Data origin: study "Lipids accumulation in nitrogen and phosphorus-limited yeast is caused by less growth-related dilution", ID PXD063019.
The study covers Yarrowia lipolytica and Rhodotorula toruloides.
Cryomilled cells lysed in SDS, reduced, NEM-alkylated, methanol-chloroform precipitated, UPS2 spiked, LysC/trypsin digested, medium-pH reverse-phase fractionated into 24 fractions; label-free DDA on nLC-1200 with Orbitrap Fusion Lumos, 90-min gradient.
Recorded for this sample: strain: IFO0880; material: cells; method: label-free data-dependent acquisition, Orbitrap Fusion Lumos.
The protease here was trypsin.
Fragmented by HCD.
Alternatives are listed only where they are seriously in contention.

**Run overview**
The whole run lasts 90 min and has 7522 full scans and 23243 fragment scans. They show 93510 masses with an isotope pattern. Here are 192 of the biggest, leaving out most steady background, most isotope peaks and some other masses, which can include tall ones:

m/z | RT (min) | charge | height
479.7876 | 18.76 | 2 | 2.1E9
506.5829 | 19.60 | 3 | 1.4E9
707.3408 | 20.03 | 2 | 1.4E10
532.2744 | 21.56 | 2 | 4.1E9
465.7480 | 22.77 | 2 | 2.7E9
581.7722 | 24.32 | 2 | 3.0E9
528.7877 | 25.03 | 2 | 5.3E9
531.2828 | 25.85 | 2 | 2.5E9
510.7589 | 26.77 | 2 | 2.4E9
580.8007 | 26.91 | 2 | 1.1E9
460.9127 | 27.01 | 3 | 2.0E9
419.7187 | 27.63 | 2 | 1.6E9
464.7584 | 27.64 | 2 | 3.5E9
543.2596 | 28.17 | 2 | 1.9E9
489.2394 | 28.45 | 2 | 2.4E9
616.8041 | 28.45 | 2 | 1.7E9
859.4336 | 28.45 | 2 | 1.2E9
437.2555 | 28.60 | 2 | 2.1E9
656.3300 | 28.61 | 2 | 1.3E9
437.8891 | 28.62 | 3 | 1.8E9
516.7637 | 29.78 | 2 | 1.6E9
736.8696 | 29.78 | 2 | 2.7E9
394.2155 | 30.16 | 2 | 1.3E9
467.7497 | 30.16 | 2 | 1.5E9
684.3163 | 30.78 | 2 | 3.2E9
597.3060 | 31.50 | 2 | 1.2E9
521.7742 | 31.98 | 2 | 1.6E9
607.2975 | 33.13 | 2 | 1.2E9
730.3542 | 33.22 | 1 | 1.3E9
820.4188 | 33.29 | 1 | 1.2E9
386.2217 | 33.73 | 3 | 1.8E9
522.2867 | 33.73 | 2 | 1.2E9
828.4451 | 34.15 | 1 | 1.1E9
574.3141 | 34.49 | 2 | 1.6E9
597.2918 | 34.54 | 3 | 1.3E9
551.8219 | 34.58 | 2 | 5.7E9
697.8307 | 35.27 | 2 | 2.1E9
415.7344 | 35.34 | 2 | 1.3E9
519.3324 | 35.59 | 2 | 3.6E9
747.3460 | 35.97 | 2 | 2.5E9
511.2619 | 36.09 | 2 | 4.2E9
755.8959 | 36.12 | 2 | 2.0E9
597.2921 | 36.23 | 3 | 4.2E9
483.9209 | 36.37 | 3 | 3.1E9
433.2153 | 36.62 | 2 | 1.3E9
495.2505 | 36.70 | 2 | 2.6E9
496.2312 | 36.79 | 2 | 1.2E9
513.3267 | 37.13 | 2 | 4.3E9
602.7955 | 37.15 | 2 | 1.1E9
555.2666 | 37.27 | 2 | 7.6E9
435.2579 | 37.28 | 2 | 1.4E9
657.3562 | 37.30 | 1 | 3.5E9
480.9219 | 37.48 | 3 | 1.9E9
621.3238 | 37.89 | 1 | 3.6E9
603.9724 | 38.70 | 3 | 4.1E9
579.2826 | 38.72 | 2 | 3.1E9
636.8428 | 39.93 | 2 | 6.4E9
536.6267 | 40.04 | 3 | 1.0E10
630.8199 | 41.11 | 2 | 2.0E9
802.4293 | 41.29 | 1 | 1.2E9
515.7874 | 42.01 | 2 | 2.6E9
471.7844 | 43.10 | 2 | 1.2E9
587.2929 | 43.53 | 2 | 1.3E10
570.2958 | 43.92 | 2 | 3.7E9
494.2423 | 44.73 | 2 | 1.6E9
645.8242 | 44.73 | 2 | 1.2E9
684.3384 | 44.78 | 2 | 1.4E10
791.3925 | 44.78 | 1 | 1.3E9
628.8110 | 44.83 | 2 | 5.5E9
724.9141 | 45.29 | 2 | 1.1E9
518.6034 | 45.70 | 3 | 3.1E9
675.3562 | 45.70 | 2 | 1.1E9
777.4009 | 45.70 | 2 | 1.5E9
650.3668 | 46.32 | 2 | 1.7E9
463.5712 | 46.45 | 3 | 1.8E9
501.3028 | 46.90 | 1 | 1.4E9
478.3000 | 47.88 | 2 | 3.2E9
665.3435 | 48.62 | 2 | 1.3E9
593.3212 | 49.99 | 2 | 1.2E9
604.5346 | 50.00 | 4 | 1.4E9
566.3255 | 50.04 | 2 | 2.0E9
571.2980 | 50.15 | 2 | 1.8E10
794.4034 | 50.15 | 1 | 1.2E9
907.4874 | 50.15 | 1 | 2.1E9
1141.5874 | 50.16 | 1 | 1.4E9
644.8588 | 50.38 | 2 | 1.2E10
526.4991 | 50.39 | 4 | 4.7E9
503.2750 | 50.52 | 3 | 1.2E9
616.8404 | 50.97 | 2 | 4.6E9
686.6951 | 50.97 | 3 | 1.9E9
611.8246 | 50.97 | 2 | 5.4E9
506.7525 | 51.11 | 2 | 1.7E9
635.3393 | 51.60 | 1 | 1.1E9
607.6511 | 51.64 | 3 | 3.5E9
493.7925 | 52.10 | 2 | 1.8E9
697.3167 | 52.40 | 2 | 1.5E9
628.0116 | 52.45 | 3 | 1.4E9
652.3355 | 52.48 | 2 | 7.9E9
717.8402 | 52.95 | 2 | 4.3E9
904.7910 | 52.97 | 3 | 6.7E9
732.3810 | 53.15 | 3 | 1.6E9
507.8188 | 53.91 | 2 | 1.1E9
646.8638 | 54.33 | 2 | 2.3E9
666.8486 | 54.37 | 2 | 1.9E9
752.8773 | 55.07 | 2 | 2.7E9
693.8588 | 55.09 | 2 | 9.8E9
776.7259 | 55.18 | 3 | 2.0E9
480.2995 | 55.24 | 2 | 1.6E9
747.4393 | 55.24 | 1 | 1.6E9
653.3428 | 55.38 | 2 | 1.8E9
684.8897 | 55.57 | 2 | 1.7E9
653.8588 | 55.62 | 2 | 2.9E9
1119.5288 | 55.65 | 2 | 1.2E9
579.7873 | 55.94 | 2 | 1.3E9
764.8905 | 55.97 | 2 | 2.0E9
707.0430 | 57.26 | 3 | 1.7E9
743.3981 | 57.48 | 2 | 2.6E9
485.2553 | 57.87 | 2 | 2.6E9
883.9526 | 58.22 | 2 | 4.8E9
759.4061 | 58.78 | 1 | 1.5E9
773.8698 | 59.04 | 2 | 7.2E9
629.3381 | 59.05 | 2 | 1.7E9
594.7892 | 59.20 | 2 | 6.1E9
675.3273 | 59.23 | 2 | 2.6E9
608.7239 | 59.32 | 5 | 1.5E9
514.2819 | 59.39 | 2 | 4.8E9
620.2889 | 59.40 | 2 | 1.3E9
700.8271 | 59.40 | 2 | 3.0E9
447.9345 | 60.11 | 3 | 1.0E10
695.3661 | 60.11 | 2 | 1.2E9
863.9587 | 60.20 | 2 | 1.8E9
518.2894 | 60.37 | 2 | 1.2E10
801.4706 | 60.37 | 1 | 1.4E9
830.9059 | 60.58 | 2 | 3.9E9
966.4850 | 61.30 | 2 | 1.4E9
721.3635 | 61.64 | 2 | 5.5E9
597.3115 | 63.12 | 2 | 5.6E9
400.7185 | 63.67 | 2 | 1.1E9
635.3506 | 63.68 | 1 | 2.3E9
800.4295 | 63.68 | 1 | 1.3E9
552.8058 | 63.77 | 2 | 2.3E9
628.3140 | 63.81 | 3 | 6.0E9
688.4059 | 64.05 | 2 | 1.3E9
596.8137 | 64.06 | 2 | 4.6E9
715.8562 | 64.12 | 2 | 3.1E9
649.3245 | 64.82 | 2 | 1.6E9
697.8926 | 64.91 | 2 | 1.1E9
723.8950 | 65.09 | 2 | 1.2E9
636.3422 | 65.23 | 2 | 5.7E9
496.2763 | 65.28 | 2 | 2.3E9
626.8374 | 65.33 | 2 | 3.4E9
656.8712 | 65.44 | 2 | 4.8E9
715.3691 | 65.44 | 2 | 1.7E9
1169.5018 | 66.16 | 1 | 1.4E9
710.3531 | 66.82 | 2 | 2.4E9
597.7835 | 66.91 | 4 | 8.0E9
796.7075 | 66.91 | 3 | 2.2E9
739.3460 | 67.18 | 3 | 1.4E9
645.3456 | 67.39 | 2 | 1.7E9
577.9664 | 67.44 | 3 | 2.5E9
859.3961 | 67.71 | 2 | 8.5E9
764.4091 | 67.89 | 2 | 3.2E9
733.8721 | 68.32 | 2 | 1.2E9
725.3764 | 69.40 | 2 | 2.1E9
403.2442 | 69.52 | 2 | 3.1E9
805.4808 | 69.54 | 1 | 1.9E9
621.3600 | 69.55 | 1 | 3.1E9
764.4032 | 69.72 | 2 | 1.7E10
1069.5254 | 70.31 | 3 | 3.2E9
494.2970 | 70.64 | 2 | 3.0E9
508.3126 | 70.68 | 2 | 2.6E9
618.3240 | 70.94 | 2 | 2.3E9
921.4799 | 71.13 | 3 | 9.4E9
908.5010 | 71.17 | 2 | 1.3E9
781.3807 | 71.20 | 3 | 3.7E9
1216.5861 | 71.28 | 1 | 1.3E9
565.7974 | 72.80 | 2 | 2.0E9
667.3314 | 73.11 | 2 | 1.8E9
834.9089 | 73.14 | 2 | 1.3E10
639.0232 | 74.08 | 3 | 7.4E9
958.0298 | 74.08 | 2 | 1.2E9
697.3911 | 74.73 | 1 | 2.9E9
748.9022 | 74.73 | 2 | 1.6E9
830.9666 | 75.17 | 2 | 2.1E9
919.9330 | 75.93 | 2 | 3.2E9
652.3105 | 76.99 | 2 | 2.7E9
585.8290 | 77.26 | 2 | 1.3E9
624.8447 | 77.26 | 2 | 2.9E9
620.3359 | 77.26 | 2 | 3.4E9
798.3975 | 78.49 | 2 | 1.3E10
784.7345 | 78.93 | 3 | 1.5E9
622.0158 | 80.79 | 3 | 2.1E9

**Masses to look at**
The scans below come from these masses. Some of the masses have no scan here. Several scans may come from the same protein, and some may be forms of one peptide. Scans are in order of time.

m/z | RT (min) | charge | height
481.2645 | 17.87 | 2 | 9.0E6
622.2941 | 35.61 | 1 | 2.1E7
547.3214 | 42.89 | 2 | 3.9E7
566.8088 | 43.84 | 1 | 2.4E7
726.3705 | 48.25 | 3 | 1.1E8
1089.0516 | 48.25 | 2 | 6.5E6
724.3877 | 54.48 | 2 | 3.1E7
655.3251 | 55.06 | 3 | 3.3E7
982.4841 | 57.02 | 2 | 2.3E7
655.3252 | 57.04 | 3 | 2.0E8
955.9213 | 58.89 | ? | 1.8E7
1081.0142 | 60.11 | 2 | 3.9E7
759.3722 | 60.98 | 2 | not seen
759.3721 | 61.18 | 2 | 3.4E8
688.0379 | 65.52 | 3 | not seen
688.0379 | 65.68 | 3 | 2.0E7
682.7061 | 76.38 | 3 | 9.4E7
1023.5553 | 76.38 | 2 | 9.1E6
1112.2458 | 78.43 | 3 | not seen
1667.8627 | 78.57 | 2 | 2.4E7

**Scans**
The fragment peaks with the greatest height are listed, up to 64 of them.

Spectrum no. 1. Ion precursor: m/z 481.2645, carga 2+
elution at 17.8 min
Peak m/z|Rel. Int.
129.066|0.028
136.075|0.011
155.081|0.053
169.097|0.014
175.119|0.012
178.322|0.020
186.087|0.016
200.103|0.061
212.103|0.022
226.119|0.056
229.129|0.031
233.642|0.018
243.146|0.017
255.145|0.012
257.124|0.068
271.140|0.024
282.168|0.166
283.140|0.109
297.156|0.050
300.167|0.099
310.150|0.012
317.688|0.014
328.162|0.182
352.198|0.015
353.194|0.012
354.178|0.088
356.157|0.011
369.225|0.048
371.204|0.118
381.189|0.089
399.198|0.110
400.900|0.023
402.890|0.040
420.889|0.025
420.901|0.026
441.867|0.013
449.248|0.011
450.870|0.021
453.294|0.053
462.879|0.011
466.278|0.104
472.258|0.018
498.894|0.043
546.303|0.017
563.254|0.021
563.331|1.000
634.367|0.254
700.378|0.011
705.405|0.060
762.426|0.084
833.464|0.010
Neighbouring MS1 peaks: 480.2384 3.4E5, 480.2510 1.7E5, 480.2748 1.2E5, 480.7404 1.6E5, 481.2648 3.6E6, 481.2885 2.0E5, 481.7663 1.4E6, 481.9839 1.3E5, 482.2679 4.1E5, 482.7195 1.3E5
Fragment annotation: 175.119 -> y1, 369.225 -> y3, 466.278 -> y4, 563.331 -> y5, 282.168 -> y5^2+, 634.367 -> y6, 317.688 -> y6^2+, 705.405 -> y7, 762.426 -> y8, 833.464 -> y9, 129.066 -> b2, 200.103 -> b3, 257.124 -> b4, 328.162 -> b5, 399.198 -> b6, 255.145 -> y2-17, 352.198 -> y3-17, 449.248 -> y4-17, 546.303 -> y5-17, 310.150 -> b5-18, 381.189 -> b6-18, 229.129 -> a4, 300.167 -> a5, 371.204 -> a6, 472.258 -> parent-18^2+, 169.097 -> int. AP, 186.087 -> int. GAG, 271.140 -> int. AGAA, 297.156 -> int. GAAP
Best candidate: AGAGAAPPPPR
Confidence in the match: 99%
Alternative assignments: none close

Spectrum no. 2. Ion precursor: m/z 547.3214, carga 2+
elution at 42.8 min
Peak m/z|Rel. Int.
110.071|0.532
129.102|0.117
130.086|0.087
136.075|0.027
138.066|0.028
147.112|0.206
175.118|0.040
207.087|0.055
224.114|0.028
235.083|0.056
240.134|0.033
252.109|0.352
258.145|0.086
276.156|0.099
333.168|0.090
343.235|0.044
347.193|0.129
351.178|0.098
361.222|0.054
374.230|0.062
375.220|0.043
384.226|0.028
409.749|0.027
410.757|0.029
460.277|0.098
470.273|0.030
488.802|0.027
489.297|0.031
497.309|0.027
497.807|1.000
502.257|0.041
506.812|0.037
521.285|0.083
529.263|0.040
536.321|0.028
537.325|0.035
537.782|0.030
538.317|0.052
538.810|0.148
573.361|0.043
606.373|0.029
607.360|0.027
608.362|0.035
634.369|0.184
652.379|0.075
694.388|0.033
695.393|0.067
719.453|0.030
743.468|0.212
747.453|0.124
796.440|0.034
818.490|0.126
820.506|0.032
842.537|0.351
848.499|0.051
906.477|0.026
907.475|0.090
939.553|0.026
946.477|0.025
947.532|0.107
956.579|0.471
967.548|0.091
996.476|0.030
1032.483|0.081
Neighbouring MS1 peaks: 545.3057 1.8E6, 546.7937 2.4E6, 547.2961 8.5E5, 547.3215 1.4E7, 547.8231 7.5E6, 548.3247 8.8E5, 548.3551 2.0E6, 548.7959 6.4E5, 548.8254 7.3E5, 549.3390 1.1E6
Fragment annotation: 147.112 -> y1, 276.156 -> y2, 347.193 -> y3, 460.277 -> y4, 573.361 -> y5, 743.468 -> y7, 842.537 -> y8, 956.579 -> y9, 252.109 -> b2, 351.178 -> b3, 521.285 -> b5, 634.369 -> b6, 747.453 -> b7, 374.230 -> b7^2+, 818.490 -> b8, 409.749 -> b8^2+, 947.532 -> b9, 129.102 -> y1-18, 130.086 -> y1-17, 258.145 -> y2-18, 939.553 -> y9-17, 235.083 -> b2-17, 333.168 -> b3-18, 224.114 -> a2, 606.373 -> a6, 719.453 -> a7, 538.317 -> parent-18^2+, 538.810 -> parent-17^2+, 384.226 -> int. NVGL, 110.071 -> immonium H
Best candidate: HNVGLILAEK
Confidence in the match: 99%
Alternative assignments: none close

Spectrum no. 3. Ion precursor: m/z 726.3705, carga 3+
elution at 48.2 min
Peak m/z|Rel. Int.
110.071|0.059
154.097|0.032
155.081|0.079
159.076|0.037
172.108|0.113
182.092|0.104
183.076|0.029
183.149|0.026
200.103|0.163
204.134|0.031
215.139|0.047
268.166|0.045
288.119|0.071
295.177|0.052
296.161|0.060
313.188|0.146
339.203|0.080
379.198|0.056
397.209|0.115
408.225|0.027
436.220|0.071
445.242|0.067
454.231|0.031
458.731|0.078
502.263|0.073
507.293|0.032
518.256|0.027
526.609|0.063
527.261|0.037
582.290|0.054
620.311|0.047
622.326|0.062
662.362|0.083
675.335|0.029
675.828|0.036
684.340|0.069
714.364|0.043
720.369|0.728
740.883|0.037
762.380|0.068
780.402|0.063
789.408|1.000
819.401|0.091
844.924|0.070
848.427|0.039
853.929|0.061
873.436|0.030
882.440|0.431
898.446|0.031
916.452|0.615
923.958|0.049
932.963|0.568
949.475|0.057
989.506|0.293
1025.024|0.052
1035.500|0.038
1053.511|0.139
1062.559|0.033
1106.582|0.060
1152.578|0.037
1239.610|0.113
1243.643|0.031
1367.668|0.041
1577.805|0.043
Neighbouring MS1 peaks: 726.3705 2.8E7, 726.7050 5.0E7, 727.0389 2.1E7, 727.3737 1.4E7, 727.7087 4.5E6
Fragment annotation: 204.134 -> y2, 445.242 -> y5, 502.263 -> y6, 762.380 -> y8, 819.401 -> y9, 916.452 -> y10, 458.731 -> y10^2+, 1053.511 -> y11, 527.261 -> y11^2+, 1152.578 -> y12, 1239.610 -> y13, 620.311 -> y13^2+, 1367.668 -> y14, 684.340 -> y14^2+, 740.883 -> y15^2+, 1577.805 -> y16, 789.408 -> y16^2+, 853.929 -> y17^2+, 882.440 -> y18^2+, 932.963 -> y19^2+, 989.506 -> y20^2+, 1025.024 -> y21^2+, 200.103 -> b2, 313.188 -> b3, 898.446 -> y10-18, 1035.500 -> y11-18, 518.256 -> y11-18^2+, 675.335 -> y14-18^2+, 675.828 -> y14-17^2+, 780.402 -> y16-18^2+, 844.924 -> y17-18^2+, 873.436 -> y18-18^2+, 923.958 -> y19-18^2+, 182.092 -> b2-18, 183.076 -> b2-17, 295.177 -> b3-18, 296.161 -> b3-17, 397.209 -> b4-17, 454.231 -> b5-17, 582.290 -> b6-18, 1106.582 -> b11-18, 1243.643 -> b12-18, 622.326 -> b12-18^2+, 172.108 -> a2, 720.369 -> parent-18^3+, 155.081 -> int. PG, 159.076 -> int. TG, 215.139 -> int. IT, 288.119 -> int. TGE, 339.203 -> int. PLQ, 662.362 -> int. PLQSVH, 110.071 -> immonium H
Best candidate: QAITGEPLQSVHPGPYGPGSGK
Confidence in the match: 99%
Alternative assignments: none close

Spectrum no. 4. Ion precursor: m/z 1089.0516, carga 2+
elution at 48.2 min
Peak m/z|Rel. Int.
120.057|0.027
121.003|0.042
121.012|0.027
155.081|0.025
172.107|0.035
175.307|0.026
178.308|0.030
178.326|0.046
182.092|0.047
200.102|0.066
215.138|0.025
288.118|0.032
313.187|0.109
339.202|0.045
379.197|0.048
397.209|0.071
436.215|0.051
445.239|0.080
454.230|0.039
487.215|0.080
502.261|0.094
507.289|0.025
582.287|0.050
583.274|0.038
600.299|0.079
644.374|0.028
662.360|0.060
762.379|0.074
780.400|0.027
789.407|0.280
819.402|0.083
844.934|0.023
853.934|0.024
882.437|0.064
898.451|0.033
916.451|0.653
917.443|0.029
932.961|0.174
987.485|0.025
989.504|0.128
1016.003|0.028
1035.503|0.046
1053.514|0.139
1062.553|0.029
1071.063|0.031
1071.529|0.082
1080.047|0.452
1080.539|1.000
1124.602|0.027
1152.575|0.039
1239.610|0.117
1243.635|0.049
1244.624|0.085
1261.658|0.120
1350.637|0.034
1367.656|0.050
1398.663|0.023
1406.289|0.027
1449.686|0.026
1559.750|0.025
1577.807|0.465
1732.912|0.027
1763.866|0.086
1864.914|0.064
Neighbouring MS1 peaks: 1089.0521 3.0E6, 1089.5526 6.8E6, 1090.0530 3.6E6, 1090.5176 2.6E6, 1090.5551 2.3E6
Same neutral mass as scan 3, in a different charge state and at about the same time. Recurring here: that scan's y13, y14, y16, y16^2+, y17^2+, y18^2+, y19^2+ and y20^2+.
Fragment annotation: 445.239 -> y5, 502.261 -> y6, 762.379 -> y8, 819.402 -> y9, 916.451 -> y10, 1053.514 -> y11, 1152.575 -> y12, 1239.610 -> y13, 1367.656 -> y14, 1577.807 -> y16, 789.407 -> y16^2+, 853.934 -> y17^2+, 1763.866 -> y18, 882.437 -> y18^2+, 1864.914 -> y19, 932.961 -> y19^2+, 989.504 -> y20^2+, 200.102 -> b2, 313.187 -> b3, 600.299 -> b6, 1124.602 -> b11, 1261.658 -> b12, 987.485 -> b20^2+, 1016.003 -> b21^2+, 898.451 -> y10-18, 1035.503 -> y11-18, 1350.637 -> y14-17, 780.400 -> y16-18^2+, 182.092 -> b2-18, 397.209 -> b4-17, 454.230 -> b5-17, 582.287 -> b6-18, 583.274 -> b6-17, 1243.635 -> b12-18, 1244.624 -> b12-17, 172.107 -> a2, 1080.047 -> parent-18^2+, 1080.539 -> parent-17^2+, 155.081 -> int. PG, 215.138 -> int. IT, 288.118 -> int. TGE, 339.202 -> int. PLQ, 662.360 -> int. PLQSVH
Best candidate: QAITGEPLQSVHPGPYGPGSGK
Confidence in the match: 99%
Alternative assignments: none close

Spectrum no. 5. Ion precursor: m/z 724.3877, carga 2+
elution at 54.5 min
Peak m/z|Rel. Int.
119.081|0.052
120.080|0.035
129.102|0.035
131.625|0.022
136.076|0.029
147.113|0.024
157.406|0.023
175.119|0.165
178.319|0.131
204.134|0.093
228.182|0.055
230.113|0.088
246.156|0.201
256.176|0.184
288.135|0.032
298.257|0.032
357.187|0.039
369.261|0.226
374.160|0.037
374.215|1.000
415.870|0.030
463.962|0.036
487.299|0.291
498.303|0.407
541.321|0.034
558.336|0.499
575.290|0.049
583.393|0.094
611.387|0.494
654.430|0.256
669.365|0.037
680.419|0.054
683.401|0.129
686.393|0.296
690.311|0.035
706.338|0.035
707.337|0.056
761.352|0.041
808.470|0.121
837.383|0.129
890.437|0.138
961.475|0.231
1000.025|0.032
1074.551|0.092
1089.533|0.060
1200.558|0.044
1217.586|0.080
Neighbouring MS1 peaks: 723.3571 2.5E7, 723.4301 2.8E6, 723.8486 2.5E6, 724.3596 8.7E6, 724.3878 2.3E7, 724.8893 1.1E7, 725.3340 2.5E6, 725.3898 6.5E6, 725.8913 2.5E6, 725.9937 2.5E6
Fragment annotation: 175.119 -> y1, 246.156 -> y2, 374.215 -> y3, 487.299 -> y4, 558.336 -> y5, 686.393 -> y6, 837.383 -> y7, 256.176 -> b2, 369.261 -> b3, 498.303 -> b4, 611.387 -> b5, 890.437 -> b7, 961.475 -> b8, 1074.551 -> b9, 357.187 -> y3-17, 669.365 -> y6-17, 228.182 -> a2, 583.393 -> a5
Best candidate: RVLEIC[Trioxidation]QAIQAR
Confidence in the match: 90%
Alternative assignments: none close

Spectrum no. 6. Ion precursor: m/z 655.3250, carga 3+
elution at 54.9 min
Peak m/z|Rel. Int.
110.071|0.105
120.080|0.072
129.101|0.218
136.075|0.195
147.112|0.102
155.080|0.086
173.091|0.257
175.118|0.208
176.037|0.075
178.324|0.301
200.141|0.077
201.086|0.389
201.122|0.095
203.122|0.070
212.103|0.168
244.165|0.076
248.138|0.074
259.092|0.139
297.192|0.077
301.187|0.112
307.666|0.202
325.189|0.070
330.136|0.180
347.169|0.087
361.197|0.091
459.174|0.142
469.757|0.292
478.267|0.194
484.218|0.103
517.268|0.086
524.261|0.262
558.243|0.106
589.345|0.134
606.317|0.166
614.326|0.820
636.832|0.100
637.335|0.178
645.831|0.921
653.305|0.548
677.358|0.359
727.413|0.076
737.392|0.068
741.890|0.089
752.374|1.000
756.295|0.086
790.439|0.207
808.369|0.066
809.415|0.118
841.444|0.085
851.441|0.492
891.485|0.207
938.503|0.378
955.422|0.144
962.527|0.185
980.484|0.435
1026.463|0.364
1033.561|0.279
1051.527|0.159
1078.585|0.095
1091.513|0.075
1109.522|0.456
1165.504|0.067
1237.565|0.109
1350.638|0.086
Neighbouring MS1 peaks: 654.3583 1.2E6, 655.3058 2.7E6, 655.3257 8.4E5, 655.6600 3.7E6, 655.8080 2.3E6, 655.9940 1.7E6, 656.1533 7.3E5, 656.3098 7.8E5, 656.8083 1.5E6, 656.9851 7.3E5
Fragment annotation: 175.118 -> y1, 347.169 -> y3, 517.268 -> y5, 614.326 -> y6, 307.666 -> y6^2+, 727.413 -> y7, 841.444 -> y8, 938.503 -> y9, 469.757 -> y9^2+, 200.141 -> b2, 297.192 -> b3, 955.422 -> b9, 1026.463 -> b10, 1237.565 -> b12, 1350.638 -> b13, 809.415 -> b16^2+, 330.136 -> y3-17, 325.189 -> int. PNL
Best candidate: AKPEGGWNDAPNLPGLGDR
Confidence in the match: 99%
Alternative assignments: none close

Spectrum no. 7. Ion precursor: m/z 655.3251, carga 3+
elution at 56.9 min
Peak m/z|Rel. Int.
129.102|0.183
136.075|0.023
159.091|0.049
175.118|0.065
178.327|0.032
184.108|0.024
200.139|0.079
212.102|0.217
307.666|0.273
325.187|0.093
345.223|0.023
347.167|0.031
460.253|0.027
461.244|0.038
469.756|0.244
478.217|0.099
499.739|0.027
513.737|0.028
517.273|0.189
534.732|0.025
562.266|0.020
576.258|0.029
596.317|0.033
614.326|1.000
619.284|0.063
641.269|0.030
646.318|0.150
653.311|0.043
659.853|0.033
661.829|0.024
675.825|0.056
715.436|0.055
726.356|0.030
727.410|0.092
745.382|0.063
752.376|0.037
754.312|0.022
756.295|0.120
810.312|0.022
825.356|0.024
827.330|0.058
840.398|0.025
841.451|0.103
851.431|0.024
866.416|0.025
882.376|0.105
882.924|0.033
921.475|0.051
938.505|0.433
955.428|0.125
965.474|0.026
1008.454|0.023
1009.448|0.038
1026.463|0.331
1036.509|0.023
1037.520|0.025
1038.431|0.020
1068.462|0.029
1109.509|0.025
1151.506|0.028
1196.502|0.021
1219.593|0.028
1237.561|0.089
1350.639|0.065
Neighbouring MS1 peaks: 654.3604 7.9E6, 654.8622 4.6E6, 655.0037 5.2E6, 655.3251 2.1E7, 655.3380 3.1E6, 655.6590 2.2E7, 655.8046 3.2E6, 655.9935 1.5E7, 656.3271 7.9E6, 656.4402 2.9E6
Same precursor as scan 6, but 2 min later. The peaks in common include scan 6's y3, y5, y6, y6^2+, y7, y8, y9 and y9^2+.
Fragment annotation: 175.118 -> y1, 347.167 -> y3, 460.253 -> y4, 517.273 -> y5, 614.326 -> y6, 307.666 -> y6^2+, 727.410 -> y7, 841.451 -> y8, 938.505 -> y9, 469.756 -> y9^2+, 882.924 -> y17^2+, 200.139 -> b2, 726.356 -> b7, 840.398 -> b8, 955.428 -> b9, 478.217 -> b9^2+, 1026.463 -> b10, 513.737 -> b10^2+, 562.266 -> b11^2+, 1237.561 -> b12, 619.284 -> b12^2+, 1350.639 -> b13, 675.825 -> b13^2+, 596.317 -> y6-18, 921.475 -> y9-17, 461.244 -> y9-17^2+, 1008.454 -> b10-18, 184.108 -> int. PN-28, 212.102 -> int. PN, 325.187 -> int. PNL, 641.269 -> int. PEGGWN, 159.091 -> immonium W
Best candidate: AKPEGGWNDAPNLPGLGDR
Confidence in the match: 99%
Alternative assignments: none close

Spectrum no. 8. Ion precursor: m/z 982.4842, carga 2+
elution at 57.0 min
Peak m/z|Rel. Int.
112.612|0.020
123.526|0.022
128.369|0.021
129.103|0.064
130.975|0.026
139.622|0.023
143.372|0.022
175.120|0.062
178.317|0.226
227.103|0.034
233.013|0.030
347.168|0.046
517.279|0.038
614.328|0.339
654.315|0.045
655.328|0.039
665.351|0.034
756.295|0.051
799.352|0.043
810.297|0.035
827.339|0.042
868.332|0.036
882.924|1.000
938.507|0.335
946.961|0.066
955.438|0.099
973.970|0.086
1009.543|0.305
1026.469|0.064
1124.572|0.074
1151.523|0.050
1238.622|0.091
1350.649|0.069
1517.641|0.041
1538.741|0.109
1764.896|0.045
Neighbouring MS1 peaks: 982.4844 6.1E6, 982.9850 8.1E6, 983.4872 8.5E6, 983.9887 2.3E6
The same neutral mass as scan 7, in a different charge state and at about the same time. Shared peaks include scan 7's b10, b13, y1, y3, y5, y6, y9 and y17^2+.
Fragment annotation: 175.120 -> y1, 347.168 -> y3, 517.279 -> y5, 614.328 -> y6, 938.507 -> y9, 1009.543 -> y10, 1124.572 -> y11, 1238.622 -> y12, 1538.741 -> y15, 882.924 -> y17^2+, 946.961 -> y18^2+, 955.438 -> b9, 1026.469 -> b10, 1350.649 -> b13, 973.970 -> parent-17^2+, 227.103 -> int. PE
Best candidate: AKPEGGWNDAPNLPGLGDR
Confidence in the match: 99%
Alternative assignments: none close

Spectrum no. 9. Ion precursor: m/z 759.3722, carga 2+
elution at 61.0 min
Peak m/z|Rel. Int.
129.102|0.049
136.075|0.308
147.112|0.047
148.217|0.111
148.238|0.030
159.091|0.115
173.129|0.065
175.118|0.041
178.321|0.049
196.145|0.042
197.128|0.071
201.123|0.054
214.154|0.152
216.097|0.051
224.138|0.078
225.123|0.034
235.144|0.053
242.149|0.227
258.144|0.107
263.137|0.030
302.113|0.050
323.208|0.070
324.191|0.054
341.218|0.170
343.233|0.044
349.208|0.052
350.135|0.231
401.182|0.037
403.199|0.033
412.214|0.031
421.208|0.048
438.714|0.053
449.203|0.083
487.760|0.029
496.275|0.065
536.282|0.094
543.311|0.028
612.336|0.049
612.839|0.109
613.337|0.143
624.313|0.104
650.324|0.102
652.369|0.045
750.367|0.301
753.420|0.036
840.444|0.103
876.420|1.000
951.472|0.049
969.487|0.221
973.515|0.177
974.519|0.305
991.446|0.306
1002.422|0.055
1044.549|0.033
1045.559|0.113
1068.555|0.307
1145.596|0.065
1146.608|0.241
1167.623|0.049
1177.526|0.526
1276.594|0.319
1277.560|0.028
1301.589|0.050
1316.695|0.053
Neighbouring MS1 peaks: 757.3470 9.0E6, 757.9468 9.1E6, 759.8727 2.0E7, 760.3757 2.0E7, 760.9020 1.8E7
Fragment annotation: 175.118 -> y1, 536.282 -> y4, 650.324 -> y5, 876.420 -> y7, 438.714 -> y7^2+, 991.446 -> y8, 1177.526 -> y9, 1276.594 -> y10, 242.149 -> b2, 341.218 -> b3, 224.138 -> b2-18, 225.123 -> b2-17, 323.208 -> b3-18, 324.191 -> b3-17, 624.313 -> b5-18, 214.154 -> a2, 750.367 -> parent-18^2+, 302.113 -> int. WD, 401.182 -> int. VWD, 136.075 -> immonium Y, 159.091 -> immonium W
Best candidate: QLVWDPENPYTR
Confidence in the match: 99%
Alternative assignments: none close

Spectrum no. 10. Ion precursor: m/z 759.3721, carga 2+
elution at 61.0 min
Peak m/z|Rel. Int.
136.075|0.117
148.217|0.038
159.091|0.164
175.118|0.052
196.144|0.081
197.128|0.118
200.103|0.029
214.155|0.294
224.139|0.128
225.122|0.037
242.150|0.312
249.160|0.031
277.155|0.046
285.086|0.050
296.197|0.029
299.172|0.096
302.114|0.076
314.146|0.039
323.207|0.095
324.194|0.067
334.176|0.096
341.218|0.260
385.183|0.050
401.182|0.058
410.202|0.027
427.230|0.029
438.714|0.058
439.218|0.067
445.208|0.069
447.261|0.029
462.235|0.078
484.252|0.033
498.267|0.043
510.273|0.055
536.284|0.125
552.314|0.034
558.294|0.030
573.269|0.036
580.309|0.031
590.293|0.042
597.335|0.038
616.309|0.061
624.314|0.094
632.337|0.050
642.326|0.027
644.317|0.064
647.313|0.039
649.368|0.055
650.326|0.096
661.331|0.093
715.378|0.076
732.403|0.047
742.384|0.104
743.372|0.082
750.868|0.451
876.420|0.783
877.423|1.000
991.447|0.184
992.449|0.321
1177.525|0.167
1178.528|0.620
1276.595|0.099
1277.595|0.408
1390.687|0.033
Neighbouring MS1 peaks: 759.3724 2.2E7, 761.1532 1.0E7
The same precursor as scan 9 and at about the same time. Shared peaks include that scan's y1, y4, y5, y7, y7^2+, y8, y9 and y10.
Fragment annotation: 175.118 -> y1, 536.284 -> y4, 650.326 -> y5, 876.420 -> y7, 438.714 -> y7^2+, 991.447 -> y8, 1177.525 -> y9, 1276.595 -> y10, 242.150 -> b2, 341.218 -> b3, 642.326 -> b5, 224.139 -> b2-18, 225.122 -> b2-17, 323.207 -> b3-18, 324.194 -> b3-17, 510.273 -> b4-17, 624.314 -> b5-18, 214.155 -> a2, 302.114 -> int. WD, 401.182 -> int. VWD, 136.075 -> immonium Y, 159.091 -> immonium W
Best candidate: QLVWDPENPYTR
Confidence in the match: 99%
Alternative assignments: none close

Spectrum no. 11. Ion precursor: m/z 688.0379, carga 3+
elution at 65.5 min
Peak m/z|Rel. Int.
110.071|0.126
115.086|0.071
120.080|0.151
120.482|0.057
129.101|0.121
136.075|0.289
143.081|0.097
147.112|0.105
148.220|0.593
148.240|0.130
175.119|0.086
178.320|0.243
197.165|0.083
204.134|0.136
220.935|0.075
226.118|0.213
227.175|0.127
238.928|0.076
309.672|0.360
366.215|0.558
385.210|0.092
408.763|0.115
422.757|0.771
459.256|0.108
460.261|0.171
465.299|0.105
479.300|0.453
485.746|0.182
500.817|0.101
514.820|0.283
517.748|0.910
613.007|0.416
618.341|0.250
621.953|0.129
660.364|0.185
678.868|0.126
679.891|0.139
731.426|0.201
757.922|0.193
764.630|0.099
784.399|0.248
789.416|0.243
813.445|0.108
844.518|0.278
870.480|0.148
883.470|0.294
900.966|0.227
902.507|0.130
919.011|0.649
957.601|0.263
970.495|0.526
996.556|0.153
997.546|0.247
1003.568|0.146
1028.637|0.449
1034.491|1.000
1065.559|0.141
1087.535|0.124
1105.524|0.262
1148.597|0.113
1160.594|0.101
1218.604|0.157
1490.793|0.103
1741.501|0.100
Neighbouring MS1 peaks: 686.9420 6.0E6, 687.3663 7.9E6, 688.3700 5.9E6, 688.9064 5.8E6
Fragment annotation: 147.112 -> y1, 204.134 -> y2, 1034.491 -> y10, 517.748 -> y10^2+, 1105.524 -> y11, 1218.604 -> y12, 919.011 -> y18^2+, 613.007 -> y18^3+, 226.118 -> b2, 618.341 -> b6, 309.672 -> b6^2+, 731.426 -> b7, 366.215 -> b7^2+, 844.518 -> b8, 422.757 -> b8^2+, 957.601 -> b9, 479.300 -> b9^2+, 1028.637 -> b10, 514.820 -> b10^2+, 970.495 -> y10-64, 485.746 -> y10-64^2+, 1087.535 -> y11-18, 115.086 -> int. AA-28, 143.081 -> int. AA, 227.175 -> int. LL, 110.071 -> immonium H
Best candidate: PQLAAHLLLAPGM[Oxidation]SEALEGK
Confidence in the match: 75%
Alternative assignments: PQLAAHLLLAP[Oxidation]GMSEALEGK (15%)
Too few site-determining ions to place the modification firmly.

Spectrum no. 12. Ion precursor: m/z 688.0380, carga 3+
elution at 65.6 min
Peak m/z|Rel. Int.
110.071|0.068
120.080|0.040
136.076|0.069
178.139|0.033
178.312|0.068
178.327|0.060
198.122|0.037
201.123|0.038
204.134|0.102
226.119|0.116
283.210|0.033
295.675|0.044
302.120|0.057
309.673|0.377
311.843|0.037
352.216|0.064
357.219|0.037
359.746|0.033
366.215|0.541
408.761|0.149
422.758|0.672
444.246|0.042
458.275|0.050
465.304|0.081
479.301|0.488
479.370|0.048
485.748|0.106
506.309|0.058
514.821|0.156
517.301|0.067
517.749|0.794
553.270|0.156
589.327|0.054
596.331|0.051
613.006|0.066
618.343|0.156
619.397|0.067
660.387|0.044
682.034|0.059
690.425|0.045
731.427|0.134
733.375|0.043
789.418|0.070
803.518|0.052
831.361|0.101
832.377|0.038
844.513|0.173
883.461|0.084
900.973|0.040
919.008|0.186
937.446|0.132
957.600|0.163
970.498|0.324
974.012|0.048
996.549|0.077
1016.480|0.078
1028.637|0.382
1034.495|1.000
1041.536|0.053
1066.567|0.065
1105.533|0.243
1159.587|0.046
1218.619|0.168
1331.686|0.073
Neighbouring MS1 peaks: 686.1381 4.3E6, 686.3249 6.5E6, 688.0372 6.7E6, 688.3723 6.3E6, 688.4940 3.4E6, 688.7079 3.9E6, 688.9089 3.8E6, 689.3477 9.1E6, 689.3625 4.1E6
Fragment annotation: 204.134 -> y2, 517.301 -> y5, 733.375 -> y7, 937.446 -> y9, 1034.495 -> y10, 517.749 -> y10^2+, 1105.533 -> y11, 553.270 -> y11^2+, 1218.619 -> y12, 1331.686 -> y13, 919.008 -> y18^2+, 613.006 -> y18^3+, 226.119 -> b2, 618.343 -> b6, 309.673 -> b6^2+, 731.427 -> b7, 366.215 -> b7^2+, 844.513 -> b8, 422.758 -> b8^2+, 957.600 -> b9, 479.301 -> b9^2+, 1028.637 -> b10, 514.821 -> b10^2+, 970.498 -> y10-64, 1016.480 -> y10-18, 485.748 -> y10-64^2+, 1041.536 -> y11-64, 974.012 -> y19-18^2+, 506.309 -> b10-17^2+, 198.122 -> a2, 682.034 -> parent-18^3+, 302.120 -> int. PGM[Oxidation], 110.071 -> immonium H
Best candidate: PQLAAHLLLAPGM[Oxidation]SEALEGK
Confidence in the match: 98%
Alternative assignments: none close

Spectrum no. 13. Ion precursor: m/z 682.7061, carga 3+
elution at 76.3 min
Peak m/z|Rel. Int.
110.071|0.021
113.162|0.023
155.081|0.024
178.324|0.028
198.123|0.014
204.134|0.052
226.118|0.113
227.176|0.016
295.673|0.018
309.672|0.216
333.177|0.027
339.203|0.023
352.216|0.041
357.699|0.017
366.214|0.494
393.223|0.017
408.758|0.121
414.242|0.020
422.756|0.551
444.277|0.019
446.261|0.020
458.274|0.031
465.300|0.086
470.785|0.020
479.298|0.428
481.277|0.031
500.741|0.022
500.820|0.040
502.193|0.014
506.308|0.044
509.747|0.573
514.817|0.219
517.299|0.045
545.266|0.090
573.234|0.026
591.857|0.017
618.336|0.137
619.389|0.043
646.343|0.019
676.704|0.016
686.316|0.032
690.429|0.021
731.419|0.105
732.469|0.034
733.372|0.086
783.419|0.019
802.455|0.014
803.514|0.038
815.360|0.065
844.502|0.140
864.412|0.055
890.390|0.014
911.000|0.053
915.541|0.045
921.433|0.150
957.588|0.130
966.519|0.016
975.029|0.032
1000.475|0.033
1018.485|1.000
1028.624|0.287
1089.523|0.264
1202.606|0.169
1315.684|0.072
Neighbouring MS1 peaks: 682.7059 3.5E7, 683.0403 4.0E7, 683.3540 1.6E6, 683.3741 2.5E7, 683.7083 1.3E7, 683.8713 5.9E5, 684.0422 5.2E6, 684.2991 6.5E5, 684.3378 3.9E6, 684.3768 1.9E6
Relative to scan 12, this peptide measures about 16.00 Da lighter. The peaks in common include that scan's b8^2+, b9, b9^2+, b10, b10^2+, y2, y5 and y7. Shifted by that mass, divided by the ion's charge: that scan's y9 to 921.433, y10 to 1018.485, y10^2+ to 509.747, y11 to 1089.523, y11^2+ to 545.266.
Fragment annotation: 204.134 -> y2, 333.177 -> y3, 446.261 -> y4, 517.299 -> y5, 646.343 -> y6, 733.372 -> y7, 864.412 -> y8, 921.433 -> y9, 1018.485 -> y10, 509.747 -> y10^2+, 1089.523 -> y11, 545.266 -> y11^2+, 1202.606 -> y12, 1315.684 -> y13, 783.419 -> y15^2+, 911.000 -> y18^2+, 975.029 -> y19^2+, 226.118 -> b2, 339.203 -> b3, 481.277 -> b5, 618.336 -> b6, 309.672 -> b6^2+, 731.419 -> b7, 366.214 -> b7^2+, 844.502 -> b8, 422.756 -> b8^2+, 957.588 -> b9, 479.298 -> b9^2+, 1028.624 -> b10, 514.817 -> b10^2+, 591.857 -> b12^2+, 1000.475 -> y10-18, 500.741 -> y10-18^2+, 966.519 -> y19-17^2+, 357.699 -> b7-17^2+, 414.242 -> b8-17^2+, 470.785 -> b9-17^2+, 506.308 -> b10-17^2+, 198.123 -> a2, 676.704 -> parent-18^3+, 155.081 -> int. PG, 227.176 -> int. LL, 393.223 -> int. LAAH, 502.193 -> int. PGMSE, 573.234 -> int. PGMSEA, 110.071 -> immonium H
Best candidate: PQLAAHLLLAPGMSEALEGK
Confidence in the match: 99%
Alternative assignments: none close

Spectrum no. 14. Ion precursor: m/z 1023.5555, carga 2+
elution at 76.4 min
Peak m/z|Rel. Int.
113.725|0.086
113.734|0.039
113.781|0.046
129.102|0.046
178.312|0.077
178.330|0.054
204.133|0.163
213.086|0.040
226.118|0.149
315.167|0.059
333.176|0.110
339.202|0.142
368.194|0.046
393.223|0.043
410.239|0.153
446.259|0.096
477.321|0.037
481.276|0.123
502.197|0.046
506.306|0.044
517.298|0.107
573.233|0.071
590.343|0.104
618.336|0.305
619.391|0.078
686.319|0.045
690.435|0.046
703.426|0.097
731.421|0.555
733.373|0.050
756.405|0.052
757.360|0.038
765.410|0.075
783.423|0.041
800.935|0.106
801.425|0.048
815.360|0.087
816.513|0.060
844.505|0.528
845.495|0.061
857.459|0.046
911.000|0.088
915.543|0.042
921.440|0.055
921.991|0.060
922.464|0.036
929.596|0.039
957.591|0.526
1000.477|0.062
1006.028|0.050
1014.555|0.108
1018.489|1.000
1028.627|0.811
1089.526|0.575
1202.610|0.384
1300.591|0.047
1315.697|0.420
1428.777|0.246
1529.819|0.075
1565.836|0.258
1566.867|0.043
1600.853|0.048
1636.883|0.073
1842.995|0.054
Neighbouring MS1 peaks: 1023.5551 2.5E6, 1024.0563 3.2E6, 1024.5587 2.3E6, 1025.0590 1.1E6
Same neutral mass as scan 13, in a different charge state and at about the same time. Shared peaks include scan 13's y7, y9, y10, y11, y12, y13, y15^2+ and y18^2+.
Fragment annotation: 204.133 -> y2, 333.176 -> y3, 446.259 -> y4, 517.298 -> y5, 733.373 -> y7, 921.440 -> y9, 1018.489 -> y10, 1089.526 -> y11, 1202.610 -> y12, 1315.697 -> y13, 1428.777 -> y14, 1565.836 -> y15, 783.423 -> y15^2+, 1636.883 -> y16, 911.000 -> y18^2+, 226.118 -> b2, 339.202 -> b3, 410.239 -> b4, 481.276 -> b5, 618.336 -> b6, 731.421 -> b7, 844.505 -> b8, 957.591 -> b9, 1028.627 -> b10, 1529.819 -> b15, 765.410 -> b15^2+, 1600.853 -> b16, 800.935 -> b16^2+, 1842.995 -> b18, 921.991 -> b18^2+, 129.102 -> y1-18, 315.167 -> y3-18, 1000.477 -> y10-18, 506.306 -> b10-17^2+, 756.405 -> b15-18^2+, 590.343 -> a6, 703.426 -> a7, 816.513 -> a8, 929.596 -> a9, 1014.555 -> parent-18^2+, 393.223 -> int. LAAH, 477.321 -> int. HLLL, 502.197 -> int. PGMSE, 573.233 -> int. PGMSEA
Best candidate: PQLAAHLLLAPGMSEALEGK
Confidence in the match: 99%
Alternative assignments: none close

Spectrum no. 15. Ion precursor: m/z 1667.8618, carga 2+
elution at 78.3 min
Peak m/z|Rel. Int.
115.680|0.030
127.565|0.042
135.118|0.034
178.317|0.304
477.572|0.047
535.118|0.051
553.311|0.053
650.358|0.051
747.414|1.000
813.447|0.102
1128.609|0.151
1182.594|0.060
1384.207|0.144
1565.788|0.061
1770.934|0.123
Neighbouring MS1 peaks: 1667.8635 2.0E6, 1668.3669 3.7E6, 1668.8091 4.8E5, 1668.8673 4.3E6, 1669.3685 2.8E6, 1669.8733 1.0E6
Fragment annotation: 553.311 -> y5, 650.358 -> y6, 747.414 -> y7, 1128.609 -> y12, 813.447 -> b8, 1565.788 -> b16
Best candidate: VPAITSPFPNASPNATPGPYGGLPGGAVPPPPPSR
Confidence in the match: 60%
Alternative assignments: another sequence or form (40%)

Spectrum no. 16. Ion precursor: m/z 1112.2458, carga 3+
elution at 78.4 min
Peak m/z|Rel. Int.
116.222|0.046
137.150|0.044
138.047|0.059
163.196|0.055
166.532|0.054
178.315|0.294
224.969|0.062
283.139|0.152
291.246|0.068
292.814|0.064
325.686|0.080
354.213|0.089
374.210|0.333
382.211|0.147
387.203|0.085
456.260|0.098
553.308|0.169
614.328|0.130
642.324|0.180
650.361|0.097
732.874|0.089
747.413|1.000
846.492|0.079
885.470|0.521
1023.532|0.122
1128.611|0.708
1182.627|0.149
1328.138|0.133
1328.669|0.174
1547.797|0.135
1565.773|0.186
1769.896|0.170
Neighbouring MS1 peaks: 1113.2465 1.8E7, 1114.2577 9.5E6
Fragment annotation: 456.260 -> y4, 553.308 -> y5, 650.361 -> y6, 325.686 -> y6^2+, 747.413 -> y7, 374.210 -> y7^2+, 846.492 -> y8, 1128.611 -> y12, 885.470 -> y19^2+, 1182.627 -> b12, 1565.773 -> b16, 1547.797 -> b16-18, 283.139 -> int. PNA, 382.211 -> int. PGGAV
Best candidate: VPAITSPFPNASPNATPGPYGGLPGGAVPPPPPSR
Confidence in the match: 60%
Alternative assignments: another sequence or form (40%)

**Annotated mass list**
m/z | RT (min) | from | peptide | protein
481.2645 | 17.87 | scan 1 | AGAGAAPPPPR | Protein transport protein SEC31 (A0A2T0AGX2)
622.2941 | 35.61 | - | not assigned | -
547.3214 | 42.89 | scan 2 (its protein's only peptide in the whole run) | HNVGLILAEK | RHTO0S01e04038g1_1 (A0A061ADP4) (rests on one peptide)
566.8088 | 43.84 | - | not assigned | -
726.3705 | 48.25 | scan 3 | QAITGEPLQSVHPGPYGPGSGK | 60s ribosomal protein l7 (A0A2T0ACG3)
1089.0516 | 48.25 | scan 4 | QAITGEPLQSVHPGPYGPGSGK | 60s ribosomal protein l7 (A0A2T0ACG3)
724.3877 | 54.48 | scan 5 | RVLEIC[Trioxidation]QAIQAR | Protein transport protein SEC31 (A0A2T0AGX2)
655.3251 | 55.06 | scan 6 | AKPEGGWNDAPNLPGLGDR | Protein transport protein SEC31 (A0A2T0AGX2)
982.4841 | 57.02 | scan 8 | AKPEGGWNDAPNLPGLGDR | Protein transport protein SEC31 (A0A2T0AGX2)
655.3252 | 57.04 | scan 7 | AKPEGGWNDAPNLPGLGDR | Protein transport protein SEC31 (A0A2T0AGX2)
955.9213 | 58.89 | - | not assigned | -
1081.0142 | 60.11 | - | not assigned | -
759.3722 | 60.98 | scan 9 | QLVWDPENPYTR | 60s ribosomal protein l7 (A0A2T0ACG3)
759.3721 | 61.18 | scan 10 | QLVWDPENPYTR | 60s ribosomal protein l7 (A0A2T0ACG3)
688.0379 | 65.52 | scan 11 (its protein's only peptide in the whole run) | PQLAAHLLLAPGM[Oxidation]SEALEGK (site uncertain) | Pyrroline-5-carboxylate reductase (A0A2T0AEI1) (rests on one peptide)
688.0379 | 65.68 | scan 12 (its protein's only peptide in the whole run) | PQLAAHLLLAPGM[Oxidation]SEALEGK | Pyrroline-5-carboxylate reductase (A0A2T0AEI1) (rests on one peptide)
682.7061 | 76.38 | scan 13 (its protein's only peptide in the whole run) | PQLAAHLLLAPGMSEALEGK | Pyrroline-5-carboxylate reductase (A0A2T0AEI1) (rests on one peptide)
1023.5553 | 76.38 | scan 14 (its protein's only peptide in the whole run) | PQLAAHLLLAPGMSEALEGK | Pyrroline-5-carboxylate reductase (A0A2T0AEI1) (rests on one peptide)
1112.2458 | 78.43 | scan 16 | VPAITSPFPNASPNATPGPYGGLPGGAVPPPPPSR (uncertain) | Protein transport protein SEC31 (A0A2T0AGX2), if the peptide is right
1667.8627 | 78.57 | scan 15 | VPAITSPFPNASPNATPGPYGGLPGGAVPPPPPSR (uncertain) | Protein transport protein SEC31 (A0A2T0AGX2), if the peptide is right

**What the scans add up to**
- Scans 1, 5, 6, 7 and 8: 3 peptides of Protein transport protein SEC31 (AAT19DRAFT_12671, A0A2T0AGX2). These scans cover residues 1186-1204, 1375-1385 and 1631-1642 of its 1681 residues. Scans 15 and 16 may belong here too.
- Scans 3, 4, 9 and 10: 2 peptides of 60s ribosomal protein l7 (AAT19DRAFT_13756, A0A2T0ACG3). These scans cover residues 110-121 and 177-198 of its 330 residues.